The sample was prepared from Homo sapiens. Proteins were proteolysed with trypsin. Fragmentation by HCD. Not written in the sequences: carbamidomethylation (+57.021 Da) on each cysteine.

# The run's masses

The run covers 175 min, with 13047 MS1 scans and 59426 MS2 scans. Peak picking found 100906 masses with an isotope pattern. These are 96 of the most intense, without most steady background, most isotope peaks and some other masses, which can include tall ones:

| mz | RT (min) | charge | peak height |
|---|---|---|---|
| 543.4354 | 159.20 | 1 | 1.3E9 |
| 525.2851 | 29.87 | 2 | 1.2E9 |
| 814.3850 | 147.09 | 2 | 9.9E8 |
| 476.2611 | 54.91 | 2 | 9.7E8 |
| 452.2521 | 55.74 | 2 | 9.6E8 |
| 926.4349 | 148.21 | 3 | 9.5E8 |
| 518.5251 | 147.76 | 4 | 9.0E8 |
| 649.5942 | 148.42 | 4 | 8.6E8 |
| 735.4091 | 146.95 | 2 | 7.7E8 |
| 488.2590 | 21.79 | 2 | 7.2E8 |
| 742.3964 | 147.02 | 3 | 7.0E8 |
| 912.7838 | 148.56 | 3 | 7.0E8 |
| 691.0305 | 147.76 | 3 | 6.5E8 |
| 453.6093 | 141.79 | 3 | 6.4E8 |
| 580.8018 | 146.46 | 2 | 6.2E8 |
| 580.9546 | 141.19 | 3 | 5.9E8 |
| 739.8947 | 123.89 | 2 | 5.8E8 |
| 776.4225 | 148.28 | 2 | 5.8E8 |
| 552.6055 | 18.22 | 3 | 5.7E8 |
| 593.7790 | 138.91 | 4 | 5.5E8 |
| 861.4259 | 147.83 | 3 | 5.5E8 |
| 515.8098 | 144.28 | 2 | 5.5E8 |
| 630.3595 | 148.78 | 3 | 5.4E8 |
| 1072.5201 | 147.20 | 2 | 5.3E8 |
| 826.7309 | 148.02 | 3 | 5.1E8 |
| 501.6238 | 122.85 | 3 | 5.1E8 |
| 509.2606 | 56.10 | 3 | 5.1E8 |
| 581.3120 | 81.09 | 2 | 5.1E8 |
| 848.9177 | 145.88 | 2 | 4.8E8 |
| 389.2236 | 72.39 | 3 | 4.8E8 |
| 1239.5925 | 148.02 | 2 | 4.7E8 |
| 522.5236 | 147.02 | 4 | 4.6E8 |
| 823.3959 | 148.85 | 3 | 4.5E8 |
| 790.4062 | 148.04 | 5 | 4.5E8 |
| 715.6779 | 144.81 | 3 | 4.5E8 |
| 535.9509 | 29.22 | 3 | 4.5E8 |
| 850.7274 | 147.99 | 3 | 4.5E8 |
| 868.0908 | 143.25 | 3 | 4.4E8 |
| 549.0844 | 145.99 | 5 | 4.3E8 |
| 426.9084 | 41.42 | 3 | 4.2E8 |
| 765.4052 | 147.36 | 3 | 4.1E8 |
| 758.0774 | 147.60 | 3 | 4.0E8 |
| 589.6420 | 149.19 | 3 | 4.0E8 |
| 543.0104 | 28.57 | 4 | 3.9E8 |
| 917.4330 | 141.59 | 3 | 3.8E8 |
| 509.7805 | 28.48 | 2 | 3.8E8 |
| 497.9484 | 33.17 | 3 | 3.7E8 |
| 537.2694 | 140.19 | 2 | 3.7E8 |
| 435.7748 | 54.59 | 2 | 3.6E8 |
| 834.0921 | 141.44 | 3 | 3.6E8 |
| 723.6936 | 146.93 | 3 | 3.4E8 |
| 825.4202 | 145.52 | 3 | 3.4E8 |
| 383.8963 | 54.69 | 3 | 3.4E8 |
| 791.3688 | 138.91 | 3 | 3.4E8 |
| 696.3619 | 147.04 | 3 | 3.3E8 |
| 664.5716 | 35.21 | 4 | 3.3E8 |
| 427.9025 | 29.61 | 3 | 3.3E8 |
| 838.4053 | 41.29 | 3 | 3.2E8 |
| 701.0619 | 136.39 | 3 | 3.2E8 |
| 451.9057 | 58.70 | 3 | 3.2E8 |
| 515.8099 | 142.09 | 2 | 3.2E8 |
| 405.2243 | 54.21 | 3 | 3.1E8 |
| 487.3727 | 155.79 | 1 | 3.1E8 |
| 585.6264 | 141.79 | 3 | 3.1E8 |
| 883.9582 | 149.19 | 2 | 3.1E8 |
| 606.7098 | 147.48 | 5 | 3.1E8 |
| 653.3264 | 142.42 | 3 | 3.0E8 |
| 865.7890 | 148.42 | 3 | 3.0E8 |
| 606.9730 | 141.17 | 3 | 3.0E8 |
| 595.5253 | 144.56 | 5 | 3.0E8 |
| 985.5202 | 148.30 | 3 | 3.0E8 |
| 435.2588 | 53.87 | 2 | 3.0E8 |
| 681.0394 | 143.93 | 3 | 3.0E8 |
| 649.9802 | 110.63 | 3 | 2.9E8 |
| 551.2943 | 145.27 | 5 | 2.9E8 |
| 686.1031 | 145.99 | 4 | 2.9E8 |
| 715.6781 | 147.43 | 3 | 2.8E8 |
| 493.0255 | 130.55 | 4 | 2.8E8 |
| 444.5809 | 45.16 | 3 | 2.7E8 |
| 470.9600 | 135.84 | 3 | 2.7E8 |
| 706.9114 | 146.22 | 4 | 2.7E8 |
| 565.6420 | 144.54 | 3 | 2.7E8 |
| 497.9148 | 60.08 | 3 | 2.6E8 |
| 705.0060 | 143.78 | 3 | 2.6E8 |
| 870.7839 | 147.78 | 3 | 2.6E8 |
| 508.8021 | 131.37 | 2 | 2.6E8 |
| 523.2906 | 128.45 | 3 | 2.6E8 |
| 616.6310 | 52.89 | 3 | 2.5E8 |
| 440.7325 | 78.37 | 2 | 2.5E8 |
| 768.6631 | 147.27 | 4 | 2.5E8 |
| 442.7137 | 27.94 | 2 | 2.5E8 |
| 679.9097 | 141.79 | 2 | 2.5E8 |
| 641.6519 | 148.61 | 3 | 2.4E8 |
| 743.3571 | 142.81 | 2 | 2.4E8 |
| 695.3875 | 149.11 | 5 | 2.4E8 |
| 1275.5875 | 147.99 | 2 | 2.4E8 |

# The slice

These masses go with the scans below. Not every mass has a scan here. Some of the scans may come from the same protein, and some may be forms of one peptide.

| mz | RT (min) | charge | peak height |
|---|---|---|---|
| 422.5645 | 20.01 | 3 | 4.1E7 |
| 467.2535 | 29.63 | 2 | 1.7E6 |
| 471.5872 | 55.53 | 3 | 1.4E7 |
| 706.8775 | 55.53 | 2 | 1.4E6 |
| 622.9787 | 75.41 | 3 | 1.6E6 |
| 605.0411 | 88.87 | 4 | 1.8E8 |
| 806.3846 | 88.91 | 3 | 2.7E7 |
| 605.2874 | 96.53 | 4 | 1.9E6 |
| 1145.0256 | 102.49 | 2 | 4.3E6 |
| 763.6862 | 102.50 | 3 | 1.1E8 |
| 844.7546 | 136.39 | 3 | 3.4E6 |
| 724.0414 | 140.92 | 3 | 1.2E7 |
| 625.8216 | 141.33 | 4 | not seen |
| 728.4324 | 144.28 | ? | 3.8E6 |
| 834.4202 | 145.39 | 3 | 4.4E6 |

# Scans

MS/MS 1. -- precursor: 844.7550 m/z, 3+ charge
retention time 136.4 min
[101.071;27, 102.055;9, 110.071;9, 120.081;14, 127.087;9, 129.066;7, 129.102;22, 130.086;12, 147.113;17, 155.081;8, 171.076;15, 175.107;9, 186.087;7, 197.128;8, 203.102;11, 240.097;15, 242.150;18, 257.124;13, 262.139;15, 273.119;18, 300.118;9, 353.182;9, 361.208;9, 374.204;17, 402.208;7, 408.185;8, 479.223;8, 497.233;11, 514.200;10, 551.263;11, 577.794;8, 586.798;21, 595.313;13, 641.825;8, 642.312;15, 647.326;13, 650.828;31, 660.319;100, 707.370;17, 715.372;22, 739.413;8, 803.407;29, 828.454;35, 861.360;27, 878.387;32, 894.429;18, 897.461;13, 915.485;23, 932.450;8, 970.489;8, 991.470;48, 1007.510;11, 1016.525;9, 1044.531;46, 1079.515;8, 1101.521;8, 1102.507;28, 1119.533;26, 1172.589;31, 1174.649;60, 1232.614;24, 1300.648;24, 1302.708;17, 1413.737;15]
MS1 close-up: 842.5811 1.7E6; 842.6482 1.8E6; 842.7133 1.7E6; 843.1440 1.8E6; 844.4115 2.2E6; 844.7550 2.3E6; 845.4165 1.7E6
Assigned peaks:
147.113  y1
262.139  y2
361.208  y3
660.319  y6
878.387  y7
991.470  y8
1119.533  y9
1232.614  y10
203.102  b2
715.372  b7
828.454  b8
915.485  b9
1044.531  b10
1172.589  b11
586.798  b11++
1300.648  b12
650.828  b12++
1413.737  b13
707.370  b13++
129.102  y1-H2O
130.086  y1-NH3
642.312  y6-H2O
861.360  y7-NH3
1101.521  y9-H2O
1102.507  y9-NH3
551.263  y9-H2O++
577.794  b11-H2O++
641.825  b12-H2O++
175.107  a2
129.066  int. GA
242.150  int. QL
257.124  int. QQ
300.118  int. PSD
101.071  Q immonium
102.055  E immonium
Hits:
1. TTGARVELSEQQLQLW(+31.99)PSDVDK - probable

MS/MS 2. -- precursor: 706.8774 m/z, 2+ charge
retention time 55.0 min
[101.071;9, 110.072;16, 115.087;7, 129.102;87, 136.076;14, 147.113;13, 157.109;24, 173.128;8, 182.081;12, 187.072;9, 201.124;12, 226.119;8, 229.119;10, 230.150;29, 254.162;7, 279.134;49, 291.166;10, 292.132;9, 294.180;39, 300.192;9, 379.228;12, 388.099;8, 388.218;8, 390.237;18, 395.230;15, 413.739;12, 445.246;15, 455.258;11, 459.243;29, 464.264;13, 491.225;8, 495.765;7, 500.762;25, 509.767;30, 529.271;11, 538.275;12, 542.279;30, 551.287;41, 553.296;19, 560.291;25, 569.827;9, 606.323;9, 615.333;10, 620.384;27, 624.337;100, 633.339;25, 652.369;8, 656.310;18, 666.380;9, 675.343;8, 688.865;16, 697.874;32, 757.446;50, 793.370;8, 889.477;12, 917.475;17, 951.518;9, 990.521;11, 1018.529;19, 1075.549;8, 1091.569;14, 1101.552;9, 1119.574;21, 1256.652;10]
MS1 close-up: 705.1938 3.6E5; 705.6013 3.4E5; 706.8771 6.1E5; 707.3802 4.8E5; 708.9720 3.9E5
Assigned peaks:
294.180  y2
395.230  y3
656.310  y5
793.370  y6
1256.652  y11
254.162  b2
620.384  b6
757.446  b7
379.228  b7++
917.475  b8
459.243  b8++
1018.529  b9
509.767  b9++
1119.574  b10
560.291  b10++
624.337  b11++
500.762  b9-H2O++
1101.552  b10-H2O
551.287  b10-H2O++
615.333  b11-H2O++
697.874  precursor-H2O++
230.150  int. TK
110.072  H immonium
Hits:
1. RPPGVLHCTTKF - secure

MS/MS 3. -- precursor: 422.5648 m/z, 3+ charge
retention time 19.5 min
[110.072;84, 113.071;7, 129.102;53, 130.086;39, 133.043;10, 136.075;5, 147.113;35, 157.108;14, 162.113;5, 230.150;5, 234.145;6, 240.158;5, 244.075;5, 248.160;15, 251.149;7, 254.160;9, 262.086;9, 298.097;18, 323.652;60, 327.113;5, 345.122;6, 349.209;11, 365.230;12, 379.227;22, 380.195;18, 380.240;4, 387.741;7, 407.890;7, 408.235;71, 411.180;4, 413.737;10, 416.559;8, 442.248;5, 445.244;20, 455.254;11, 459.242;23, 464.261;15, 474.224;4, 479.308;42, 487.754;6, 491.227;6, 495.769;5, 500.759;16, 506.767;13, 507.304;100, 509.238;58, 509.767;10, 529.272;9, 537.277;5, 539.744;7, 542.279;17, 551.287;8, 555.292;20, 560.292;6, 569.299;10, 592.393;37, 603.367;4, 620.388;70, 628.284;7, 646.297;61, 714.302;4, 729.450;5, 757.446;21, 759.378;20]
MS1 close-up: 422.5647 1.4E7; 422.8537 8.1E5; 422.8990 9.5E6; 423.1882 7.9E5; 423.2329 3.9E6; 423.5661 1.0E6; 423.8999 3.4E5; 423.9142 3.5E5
Compared with scan 2, this peptide measures about 147.07 Da lighter. The peaks in common include scan 2's b2, b6, b7, b7++, b8++, b9++ and b10++. Shifted by that mass: that scan's y2 to 147.113 (y1 here), y3 to 248.160 (y2 here), y5 to 509.238 (y4 here), y6 to 646.297 (y5 here).
Assigned peaks:
147.113  y1
248.160  y2
349.209  y3
509.238  y4
646.297  y5
323.652  y5++
759.378  y6
380.195  y6++
506.767  y9++
555.292  y10++
254.160  b2
408.235  b4
507.304  b5
620.388  b6
757.446  b7
379.227  b7++
459.242  b8++
509.767  b9++
560.292  b10++
129.102  y1-H2O
130.086  y1-NH3
230.150  y2-H2O
491.227  y4-H2O
628.284  y5-H2O
603.367  b6-NH3
500.759  b9-H2O++
551.287  b10-H2O++
380.240  a4
479.308  a5
592.393  a6
729.450  a7
416.559  precursor-H2O+++
244.075  int. CT-H2O
251.149  int. LH
262.086  int. CT
298.097  int. HC
411.180  int. LHC
110.072  H immonium
133.043  C(cam) immonium
Hits:
1. RPPGVLHCTTK - secure

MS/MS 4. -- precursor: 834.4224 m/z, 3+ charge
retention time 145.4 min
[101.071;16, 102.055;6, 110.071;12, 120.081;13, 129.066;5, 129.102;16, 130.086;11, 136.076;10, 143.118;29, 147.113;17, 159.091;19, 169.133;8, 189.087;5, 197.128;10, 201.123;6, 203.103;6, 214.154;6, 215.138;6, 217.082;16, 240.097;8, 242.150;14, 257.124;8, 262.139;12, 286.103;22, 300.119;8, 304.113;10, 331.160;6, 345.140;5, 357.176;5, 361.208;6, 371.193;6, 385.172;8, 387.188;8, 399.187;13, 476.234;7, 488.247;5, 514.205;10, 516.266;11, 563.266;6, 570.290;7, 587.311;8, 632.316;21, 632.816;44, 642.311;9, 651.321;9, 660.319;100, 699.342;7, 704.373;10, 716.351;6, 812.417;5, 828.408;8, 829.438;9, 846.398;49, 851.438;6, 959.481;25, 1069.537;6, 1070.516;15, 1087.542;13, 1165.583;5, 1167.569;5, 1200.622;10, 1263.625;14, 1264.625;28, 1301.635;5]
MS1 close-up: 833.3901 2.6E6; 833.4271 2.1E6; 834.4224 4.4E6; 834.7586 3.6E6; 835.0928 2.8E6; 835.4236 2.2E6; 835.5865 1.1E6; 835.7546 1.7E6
Against scan 1, the neutral mass is about 31.00 Da lighter. The peaks in common include that scan's b2, y1, y2, y3 and y6.
Assigned peaks:
147.113  y1
262.139  y2
361.208  y3
476.234  y4
563.266  y5
660.319  y6
846.398  y7
959.481  y8
1087.542  y9
1200.622  y10
203.103  b2
331.160  b4
488.247  b5
587.311  b6
716.351  b7
829.438  b8
1301.635  b12
651.321  b12++
129.102  y1-H2O
130.086  y1-NH3
642.311  y6-H2O
1069.537  y9-H2O
1070.516  y9-NH3
570.290  b6-NH3
812.417  b8-NH3
129.066  int. GA
189.087  int. SE-CO
201.123  int. LS
214.154  int. QL-CO
217.082  int. SE
242.150  int. QL
257.124  int. QQ
300.119  int. PSD
345.140  int. SEQ
399.187  int. PSDV
101.071  Q immonium
102.055  E immonium
159.091  W immonium
Hits:
1. TTGAR(+0.98)VELSEQQLQLWPSDVDK - probable

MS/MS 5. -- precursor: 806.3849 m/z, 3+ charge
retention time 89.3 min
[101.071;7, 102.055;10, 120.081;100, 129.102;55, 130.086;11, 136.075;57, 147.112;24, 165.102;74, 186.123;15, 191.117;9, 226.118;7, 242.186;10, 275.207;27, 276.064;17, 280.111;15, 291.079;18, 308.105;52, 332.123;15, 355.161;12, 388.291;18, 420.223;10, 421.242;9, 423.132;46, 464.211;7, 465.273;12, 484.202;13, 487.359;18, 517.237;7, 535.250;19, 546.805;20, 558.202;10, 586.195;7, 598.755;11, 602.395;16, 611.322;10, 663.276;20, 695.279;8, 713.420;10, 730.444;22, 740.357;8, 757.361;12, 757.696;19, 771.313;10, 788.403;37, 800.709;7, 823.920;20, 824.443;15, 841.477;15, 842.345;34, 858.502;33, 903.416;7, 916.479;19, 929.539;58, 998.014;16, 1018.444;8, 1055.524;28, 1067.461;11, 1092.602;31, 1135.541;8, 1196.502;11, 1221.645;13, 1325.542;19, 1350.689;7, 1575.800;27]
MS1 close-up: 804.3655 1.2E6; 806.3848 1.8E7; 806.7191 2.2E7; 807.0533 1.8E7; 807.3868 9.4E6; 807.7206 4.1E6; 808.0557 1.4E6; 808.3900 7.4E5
Assigned peaks:
147.112  y1
275.207  y2
388.291  y3
487.359  y4
730.444  y6
858.502  y7
929.539  y8
465.273  y8++
1092.602  y9
546.805  y9++
1221.645  y10
611.322  y10++
1350.689  y11
1575.800  y14
788.403  y14++
823.920  y15++
916.479  y17++
998.014  y18++
1055.524  y19++
1135.541  y20++
757.361  y20+++
308.105  b2
423.132  b3
586.195  b4
771.313  b6
842.345  b7
1067.461  b10
1196.502  b11
598.755  b11++
1325.542  b12
663.276  b12++
129.102  y1-H2O
130.086  y1-NH3
713.420  y6-NH3
841.477  y7-NH3
421.242  y7-NH3++
280.111  a2
558.202  a4
800.709  precursor-NH3+++
186.123  int. GK
226.118  int. APG
242.186  int. LK
276.064  int. CD
355.161  int. PGAE
420.223  int. YGKA
464.211  int. DYGK
484.202  int. PGAEE
101.071  Q immonium
102.055  E immonium
120.081  F immonium
136.075  Y immonium
757.696  y20+++ iso1
Hits:
1. FCDYGKAPGAEEYAQQDVLKK - secure

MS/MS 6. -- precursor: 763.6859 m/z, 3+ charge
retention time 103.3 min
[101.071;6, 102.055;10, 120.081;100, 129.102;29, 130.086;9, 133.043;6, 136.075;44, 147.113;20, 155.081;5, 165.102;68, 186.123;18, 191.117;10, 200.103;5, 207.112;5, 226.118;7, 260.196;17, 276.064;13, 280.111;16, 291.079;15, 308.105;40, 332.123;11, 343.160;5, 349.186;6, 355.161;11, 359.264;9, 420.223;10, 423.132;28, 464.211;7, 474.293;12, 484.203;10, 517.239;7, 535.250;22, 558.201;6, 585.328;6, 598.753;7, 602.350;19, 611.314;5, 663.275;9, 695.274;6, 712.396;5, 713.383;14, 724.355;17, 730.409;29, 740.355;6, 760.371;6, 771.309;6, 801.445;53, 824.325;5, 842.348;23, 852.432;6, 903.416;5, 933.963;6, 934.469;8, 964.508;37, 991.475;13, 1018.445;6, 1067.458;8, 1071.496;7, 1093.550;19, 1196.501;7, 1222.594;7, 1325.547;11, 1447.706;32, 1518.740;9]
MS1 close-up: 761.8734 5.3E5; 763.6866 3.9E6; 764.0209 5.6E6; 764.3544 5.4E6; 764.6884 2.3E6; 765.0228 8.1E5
Relative to scan 5, the neutral mass is about 128.10 Da lighter. The peaks in common include that scan's b6, b7, b10, b11, b11++, b12, b12++ and y1. Shifted by that mass: scan 5's y3 to 260.196 (y2 here), y4 to 359.264 (y3 here), y6 to 602.350 (y5 here), y7 to 730.409 (y6 here), y8 to 801.445 (y7 here).
Assigned peaks:
147.113  y1
260.196  y2
359.264  y3
474.293  y4
602.350  y5
730.409  y6
801.445  y7
964.508  y8
1093.550  y9
1222.594  y10
1447.706  y13
724.355  y13++
1518.740  y14
852.432  y16++
933.963  y17++
991.475  y18++
1071.496  y19++
308.105  b2
423.132  b3
771.309  b6
842.348  b7
1067.458  b10
1196.501  b11
598.753  b11++
1325.547  b12
663.275  b12++
129.102  y1-H2O
130.086  y1-NH3
585.328  y5-NH3
712.396  y6-H2O
713.383  y6-NH3
280.111  a2
155.081  int. PG
186.123  int. GK
200.103  int. AQ
226.118  int. APG
276.064  int. CD
343.160  int. QDV
349.186  int. YGK
355.161  int. PGAE
420.223  int. YGKA
464.211  int. DYGK
484.203  int. PGAEE
101.071  Q immonium
102.055  E immonium
120.081  F immonium
133.043  C(cam) immonium
136.075  Y immonium
934.469  y17++ iso1
Hits:
1. FCDYGKAPGAEEYAQQDVLK - secure

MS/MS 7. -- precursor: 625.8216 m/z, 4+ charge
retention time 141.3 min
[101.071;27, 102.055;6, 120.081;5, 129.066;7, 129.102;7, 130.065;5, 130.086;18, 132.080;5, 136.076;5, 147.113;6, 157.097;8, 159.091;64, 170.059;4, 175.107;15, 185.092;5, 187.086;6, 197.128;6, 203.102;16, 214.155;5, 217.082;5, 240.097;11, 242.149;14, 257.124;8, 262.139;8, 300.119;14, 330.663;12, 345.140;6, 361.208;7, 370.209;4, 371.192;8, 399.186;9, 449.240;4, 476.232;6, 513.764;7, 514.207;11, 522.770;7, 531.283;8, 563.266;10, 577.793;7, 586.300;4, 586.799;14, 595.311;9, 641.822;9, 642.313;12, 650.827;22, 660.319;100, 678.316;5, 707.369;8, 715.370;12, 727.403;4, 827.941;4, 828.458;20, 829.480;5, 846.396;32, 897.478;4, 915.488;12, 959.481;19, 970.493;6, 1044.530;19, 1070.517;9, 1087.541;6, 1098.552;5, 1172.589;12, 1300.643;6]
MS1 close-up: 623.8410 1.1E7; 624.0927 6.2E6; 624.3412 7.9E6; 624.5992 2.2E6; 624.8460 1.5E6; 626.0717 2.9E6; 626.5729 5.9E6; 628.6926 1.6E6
Relative to scan 4, the neutral mass is about 0.99 Da lighter. Shared peaks include that scan's y2, y3, y4, y5, y6, y7, y8 and y9. Moved by the same mass, divided by the ion's charge: scan 4's b7 to 715.370, b8 to 828.458, b12 to 1300.643, b12++ to 650.827.
Assigned peaks:
147.113  y1
262.139  y2
361.208  y3
476.232  y4
563.266  y5
660.319  y6
330.663  y6++
846.396  y7
959.481  y8
1087.541  y9
203.102  b2
715.370  b7
828.458  b8
915.488  b9
1044.530  b10
522.770  b10++
1172.589  b11
586.799  b11++
1300.643  b12
650.827  b12++
707.369  b13++
827.941  b15++
129.102  y1-H2O
130.086  y1-NH3
642.313  y6-H2O
185.092  b2-H2O
897.478  b9-H2O
449.240  b9-H2O++
513.764  b10-H2O++
577.793  b11-H2O++
641.822  b12-H2O++
175.107  a2
129.066  int. GA
214.155  int. QL-CO
217.082  int. SE
242.149  int. QL
257.124  int. QQ
300.119  int. PSD
345.140  int. SEQ
370.209  int. QQL
399.186  int. PSDV
101.071  Q immonium
102.055  E immonium
159.091  W immonium
Hits:
1. TTGARVELSEQQLQLWPSDVDK - secure

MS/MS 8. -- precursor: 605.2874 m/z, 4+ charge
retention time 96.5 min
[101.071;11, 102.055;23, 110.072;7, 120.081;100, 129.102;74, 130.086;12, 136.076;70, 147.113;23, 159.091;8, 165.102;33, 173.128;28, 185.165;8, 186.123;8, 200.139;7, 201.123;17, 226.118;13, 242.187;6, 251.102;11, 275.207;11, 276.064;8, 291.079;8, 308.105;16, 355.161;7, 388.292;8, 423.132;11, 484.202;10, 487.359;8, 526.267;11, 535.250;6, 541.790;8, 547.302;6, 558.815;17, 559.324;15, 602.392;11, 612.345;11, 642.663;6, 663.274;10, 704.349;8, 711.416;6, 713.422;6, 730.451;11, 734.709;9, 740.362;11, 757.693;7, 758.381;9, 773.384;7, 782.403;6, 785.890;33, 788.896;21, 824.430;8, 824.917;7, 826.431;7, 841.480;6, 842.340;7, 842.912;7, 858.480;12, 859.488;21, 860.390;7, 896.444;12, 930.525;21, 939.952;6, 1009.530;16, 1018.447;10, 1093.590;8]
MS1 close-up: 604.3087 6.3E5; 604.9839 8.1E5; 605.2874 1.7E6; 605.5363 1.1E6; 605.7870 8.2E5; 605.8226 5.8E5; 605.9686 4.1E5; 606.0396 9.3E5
Against scan 5, the neutral mass is about 0.99 Da heavier. Recurring here: scan 5's b3, b7, b12++, y1, y2, y3, y4 and y6. Moved by the same mass, divided by the ion's charge: that scan's y7 to 859.488, y8 to 930.525, y9 to 1093.590, y9++ to 547.302, y14++ to 788.896.
Assigned peaks:
147.113  y1
275.207  y2
388.292  y3
487.359  y4
602.392  y5
730.451  y6
859.488  y7
930.525  y8
1093.590  y9
547.302  y9++
740.362  y13++
788.896  y14++
526.267  y14+++
704.349  y19+++
757.693  y20+++
308.105  b2
423.132  b3
842.340  b7
663.274  b12++
129.102  y1-H2O
130.086  y1-NH3
713.422  y6-NH3
841.480  y7-H2O
186.123  int. GK
200.139  int. KA
226.118  int. APG
242.187  int. LK
276.064  int. CD
355.161  int. PGAE
484.202  int. PGAEE
101.071  Q immonium
102.055  E immonium
120.081  F immonium
136.076  Y immonium
Hits:
1. FCDYGKAPGAEEYAQ(+0.98)QDVLKK - probable
2. FCDYGKAPGAEEYAQQ(+0.98)DVLKK - outside chance
The fragments leave the site open.

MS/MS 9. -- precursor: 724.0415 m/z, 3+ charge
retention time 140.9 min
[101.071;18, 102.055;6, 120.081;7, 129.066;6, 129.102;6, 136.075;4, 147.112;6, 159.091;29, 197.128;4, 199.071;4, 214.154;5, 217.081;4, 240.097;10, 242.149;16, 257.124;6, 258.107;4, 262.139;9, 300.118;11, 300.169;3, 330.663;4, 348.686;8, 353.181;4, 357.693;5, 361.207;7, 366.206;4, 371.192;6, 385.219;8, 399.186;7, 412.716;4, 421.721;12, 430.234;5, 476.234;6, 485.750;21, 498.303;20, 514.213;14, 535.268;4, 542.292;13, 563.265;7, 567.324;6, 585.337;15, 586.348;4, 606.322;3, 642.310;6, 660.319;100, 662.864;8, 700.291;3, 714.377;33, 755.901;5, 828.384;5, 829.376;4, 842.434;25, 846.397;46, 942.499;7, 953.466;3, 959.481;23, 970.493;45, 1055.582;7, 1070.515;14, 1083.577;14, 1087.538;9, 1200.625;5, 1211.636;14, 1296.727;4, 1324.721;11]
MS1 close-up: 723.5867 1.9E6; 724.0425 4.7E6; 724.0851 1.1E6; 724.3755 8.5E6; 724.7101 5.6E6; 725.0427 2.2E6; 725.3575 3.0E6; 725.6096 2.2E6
Compared with scan 7, this peptide measures about 330.15 Da lighter. The peaks in common include that scan's y3, y4, y5, y6, y6++, y7, y8 and y9. Moved by the same mass, divided by the ion's charge: scan 7's b7 to 385.219 (b3 here), b8 to 498.303 (b4 here), b9 to 585.337 (b5 here), b10 to 714.377 (b6 here), b10++ to 357.693 (b6++ here).
Assigned peaks:
147.112  y1
262.139  y2
361.207  y3
476.234  y4
563.265  y5
660.319  y6
330.663  y6++
846.397  y7
959.481  y8
1087.538  y9
1200.625  y10
385.219  b3
498.303  b4
585.337  b5
714.377  b6
357.693  b6++
842.434  b7
421.721  b7++
970.493  b8
485.750  b8++
1083.577  b9
542.292  b9++
1211.636  b10
606.322  b10++
1324.721  b11
662.864  b11++
755.901  b12++
129.102  y1-H2O
642.310  y6-H2O
828.384  y7-H2O
829.376  y7-NH3
1070.515  y9-NH3
535.268  y9-H2O++
120.081  b2-NH3++
567.324  b5-H2O
348.686  b6-H2O++
412.716  b7-H2O++
953.466  b8-NH3
942.499  a8
1055.582  a9
1296.727  a11
199.071  int. SE-H2O
214.154  int. QL-CO
217.081  int. SE
240.097  int. EQ-H2O
242.149  int. QL
257.124  int. QQ
258.107  int. EQ
300.118  int. PSD
300.169  int. LW
399.186  int. PSDV
514.213  int. PSDVD
101.071  Q immonium
102.055  E immonium
159.091  W immonium
Hits:
1. RVELSEQQLQLWPSDVDK - secure

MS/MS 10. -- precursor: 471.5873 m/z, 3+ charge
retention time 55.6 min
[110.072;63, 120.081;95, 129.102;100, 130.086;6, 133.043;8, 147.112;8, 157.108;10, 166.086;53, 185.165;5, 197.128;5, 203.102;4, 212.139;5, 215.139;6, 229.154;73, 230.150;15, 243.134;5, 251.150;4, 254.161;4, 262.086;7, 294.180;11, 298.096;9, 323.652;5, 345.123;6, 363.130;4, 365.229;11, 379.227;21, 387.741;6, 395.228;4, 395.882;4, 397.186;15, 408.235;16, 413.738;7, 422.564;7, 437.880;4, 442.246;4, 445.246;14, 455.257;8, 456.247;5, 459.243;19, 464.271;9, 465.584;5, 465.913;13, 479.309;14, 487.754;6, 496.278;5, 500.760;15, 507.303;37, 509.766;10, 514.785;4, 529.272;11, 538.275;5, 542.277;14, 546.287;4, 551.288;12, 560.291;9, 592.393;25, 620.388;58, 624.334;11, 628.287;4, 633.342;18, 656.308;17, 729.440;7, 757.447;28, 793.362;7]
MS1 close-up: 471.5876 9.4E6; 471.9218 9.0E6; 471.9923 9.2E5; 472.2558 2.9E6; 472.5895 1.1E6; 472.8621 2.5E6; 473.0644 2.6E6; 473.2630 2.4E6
The same neutral mass as scan 2, at another charge. The peaks in common include that scan's b8++, b9++, b10++, b11++, y2, y3, y5 and y6.
Assigned peaks:
166.086  y1
294.180  y2
395.228  y3
496.278  y4
656.308  y5
793.362  y6
397.186  y6++
254.161  b2
408.235  b4
507.303  b5
620.388  b6
757.447  b7
379.227  b7++
459.243  b8++
509.766  b9++
560.291  b10++
624.334  b11++
500.760  b9-H2O++
551.288  b10-H2O++
479.309  a5
592.393  a6
465.584  precursor-H2O+++
465.913  precursor-NH3+++
203.102  int. TT
212.139  int. TK-H2O
230.150  int. TK
251.150  int. LH
262.086  int. CT
298.096  int. HC
110.072  H immonium
120.081  F immonium
133.043  C(cam) immonium
Hits:
1. RPPGVLHCTTKF - secure

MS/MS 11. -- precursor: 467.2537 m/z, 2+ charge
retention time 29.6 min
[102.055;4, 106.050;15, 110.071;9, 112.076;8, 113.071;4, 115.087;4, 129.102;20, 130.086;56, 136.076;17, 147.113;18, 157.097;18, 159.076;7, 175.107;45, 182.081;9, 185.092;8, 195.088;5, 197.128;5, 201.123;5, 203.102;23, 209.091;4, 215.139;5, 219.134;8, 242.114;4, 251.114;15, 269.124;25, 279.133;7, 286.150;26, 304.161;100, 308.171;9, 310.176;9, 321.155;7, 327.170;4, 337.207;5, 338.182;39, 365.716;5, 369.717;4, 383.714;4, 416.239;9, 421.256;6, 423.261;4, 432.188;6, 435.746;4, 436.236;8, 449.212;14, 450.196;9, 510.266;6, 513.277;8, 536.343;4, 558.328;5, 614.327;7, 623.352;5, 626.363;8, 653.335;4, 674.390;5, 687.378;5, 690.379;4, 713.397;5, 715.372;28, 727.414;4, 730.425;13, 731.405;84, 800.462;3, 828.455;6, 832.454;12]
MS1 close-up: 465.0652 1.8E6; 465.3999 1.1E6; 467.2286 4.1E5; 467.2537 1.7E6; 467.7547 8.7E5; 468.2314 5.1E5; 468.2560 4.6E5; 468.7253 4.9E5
Against scan 7, this peptide measures about 1566.76 Da lighter. Recurring here: that scan's b2, b7 and b8.
Assigned peaks:
106.050  y1
219.134  y2
674.390  y6
731.405  y7
832.454  y8
203.102  b2
715.372  b7
828.455  b8
201.123  y2-H2O
713.397  y7-H2O
185.092  b2-H2O
242.114  b3-H2O
175.107  a2
687.378  a7
800.462  a8
102.055  E immonium
Hits:
1. TTGARVELS - secure

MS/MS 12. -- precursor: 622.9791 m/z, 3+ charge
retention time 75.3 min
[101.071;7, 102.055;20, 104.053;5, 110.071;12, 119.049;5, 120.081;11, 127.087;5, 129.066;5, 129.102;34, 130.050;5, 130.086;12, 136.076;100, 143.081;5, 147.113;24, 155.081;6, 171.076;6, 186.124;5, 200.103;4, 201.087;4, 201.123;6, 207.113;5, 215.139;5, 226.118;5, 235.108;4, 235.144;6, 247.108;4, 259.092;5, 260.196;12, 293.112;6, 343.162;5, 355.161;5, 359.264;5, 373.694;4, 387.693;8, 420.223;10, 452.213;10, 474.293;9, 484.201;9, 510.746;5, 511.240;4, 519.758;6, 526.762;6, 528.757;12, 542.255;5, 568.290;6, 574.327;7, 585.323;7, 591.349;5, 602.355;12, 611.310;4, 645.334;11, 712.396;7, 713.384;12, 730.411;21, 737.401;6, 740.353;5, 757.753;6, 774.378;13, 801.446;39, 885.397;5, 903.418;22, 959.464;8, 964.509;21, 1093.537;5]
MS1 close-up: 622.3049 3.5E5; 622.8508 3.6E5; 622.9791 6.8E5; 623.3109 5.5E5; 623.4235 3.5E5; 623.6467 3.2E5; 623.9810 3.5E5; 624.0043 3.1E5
Against scan 6, this peptide measures about 422.12 Da lighter. The peaks in common include that scan's y1, y2, y3, y4, y5, y6, y7 and y8. Moved by the same mass, divided by the ion's charge: that scan's b7 to 420.223 (b4 here), b10 to 645.334 (b7 here), b11 to 774.378 (b8 here), b11++ to 387.693 (b8++ here), b12 to 903.418 (b9 here).
Assigned peaks:
147.113  y1
260.196  y2
359.264  y3
474.293  y4
602.355  y5
730.411  y6
801.446  y7
964.509  y8
420.223  b4
645.334  b7
774.378  b8
387.693  b8++
903.418  b9
452.213  b9++
129.102  y1-H2O
130.086  y1-NH3
585.323  y5-NH3
712.396  y6-H2O
713.384  y6-NH3
127.087  int. PG-CO
129.066  int. GA
155.081  int. PG
186.124  int. GK
200.103  int. AQ
201.087  int. AE
207.113  int. YA-CO
226.118  int. APG
235.108  int. YA
259.092  int. EE
293.112  int. EY
343.162  int. QDV
355.161  int. PGAE
484.201  int. PGAEE
101.071  Q immonium
102.055  E immonium
136.076  Y immonium
Hits:
1. YGKAPGAEEYAQQDVLK - secure

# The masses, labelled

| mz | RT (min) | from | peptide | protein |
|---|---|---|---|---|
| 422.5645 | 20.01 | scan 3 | RPPGVLHCTTK | CNP |
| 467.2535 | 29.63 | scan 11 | TTGARVELS | CNP |
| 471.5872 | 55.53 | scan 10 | RPPGVLHCTTKF | CNP |
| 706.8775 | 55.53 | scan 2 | RPPGVLHCTTKF | CNP |
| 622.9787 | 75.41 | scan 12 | YGKAPGAEEYAQQDVLK | CNP |
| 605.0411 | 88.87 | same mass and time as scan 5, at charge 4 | FCDYGKAPGAEEYAQQDVLKK | CNP |
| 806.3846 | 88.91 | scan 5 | FCDYGKAPGAEEYAQQDVLKK | CNP |
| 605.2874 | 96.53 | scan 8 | FCDYGKAPGAEEYAQ(+0.98)QDVLKK (site uncertain) | CNP |
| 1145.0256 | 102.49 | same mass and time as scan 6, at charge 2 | FCDYGKAPGAEEYAQQDVLK | CNP |
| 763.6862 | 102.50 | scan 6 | FCDYGKAPGAEEYAQQDVLK | CNP |
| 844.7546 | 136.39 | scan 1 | TTGARVELSEQQLQLW(+31.99)PSDVDK | CNP |
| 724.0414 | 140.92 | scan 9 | RVELSEQQLQLWPSDVDK | CNP |
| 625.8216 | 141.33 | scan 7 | TTGARVELSEQQLQLWPSDVDK | CNP |
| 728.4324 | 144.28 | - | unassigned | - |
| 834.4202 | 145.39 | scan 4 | TTGAR(+0.98)VELSEQQLQLWPSDVDK | CNP |

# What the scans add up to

- Scans 1, 2, 3, 4, 5, 6, 7, 8, 9, 10, 11 and 12: 8 peptides of 2',3'-cyclic-nucleotide 3'-phosphodiesterase (CNP, P09543). These scans cover residues 245-276 and 295-316 of its 421 residues.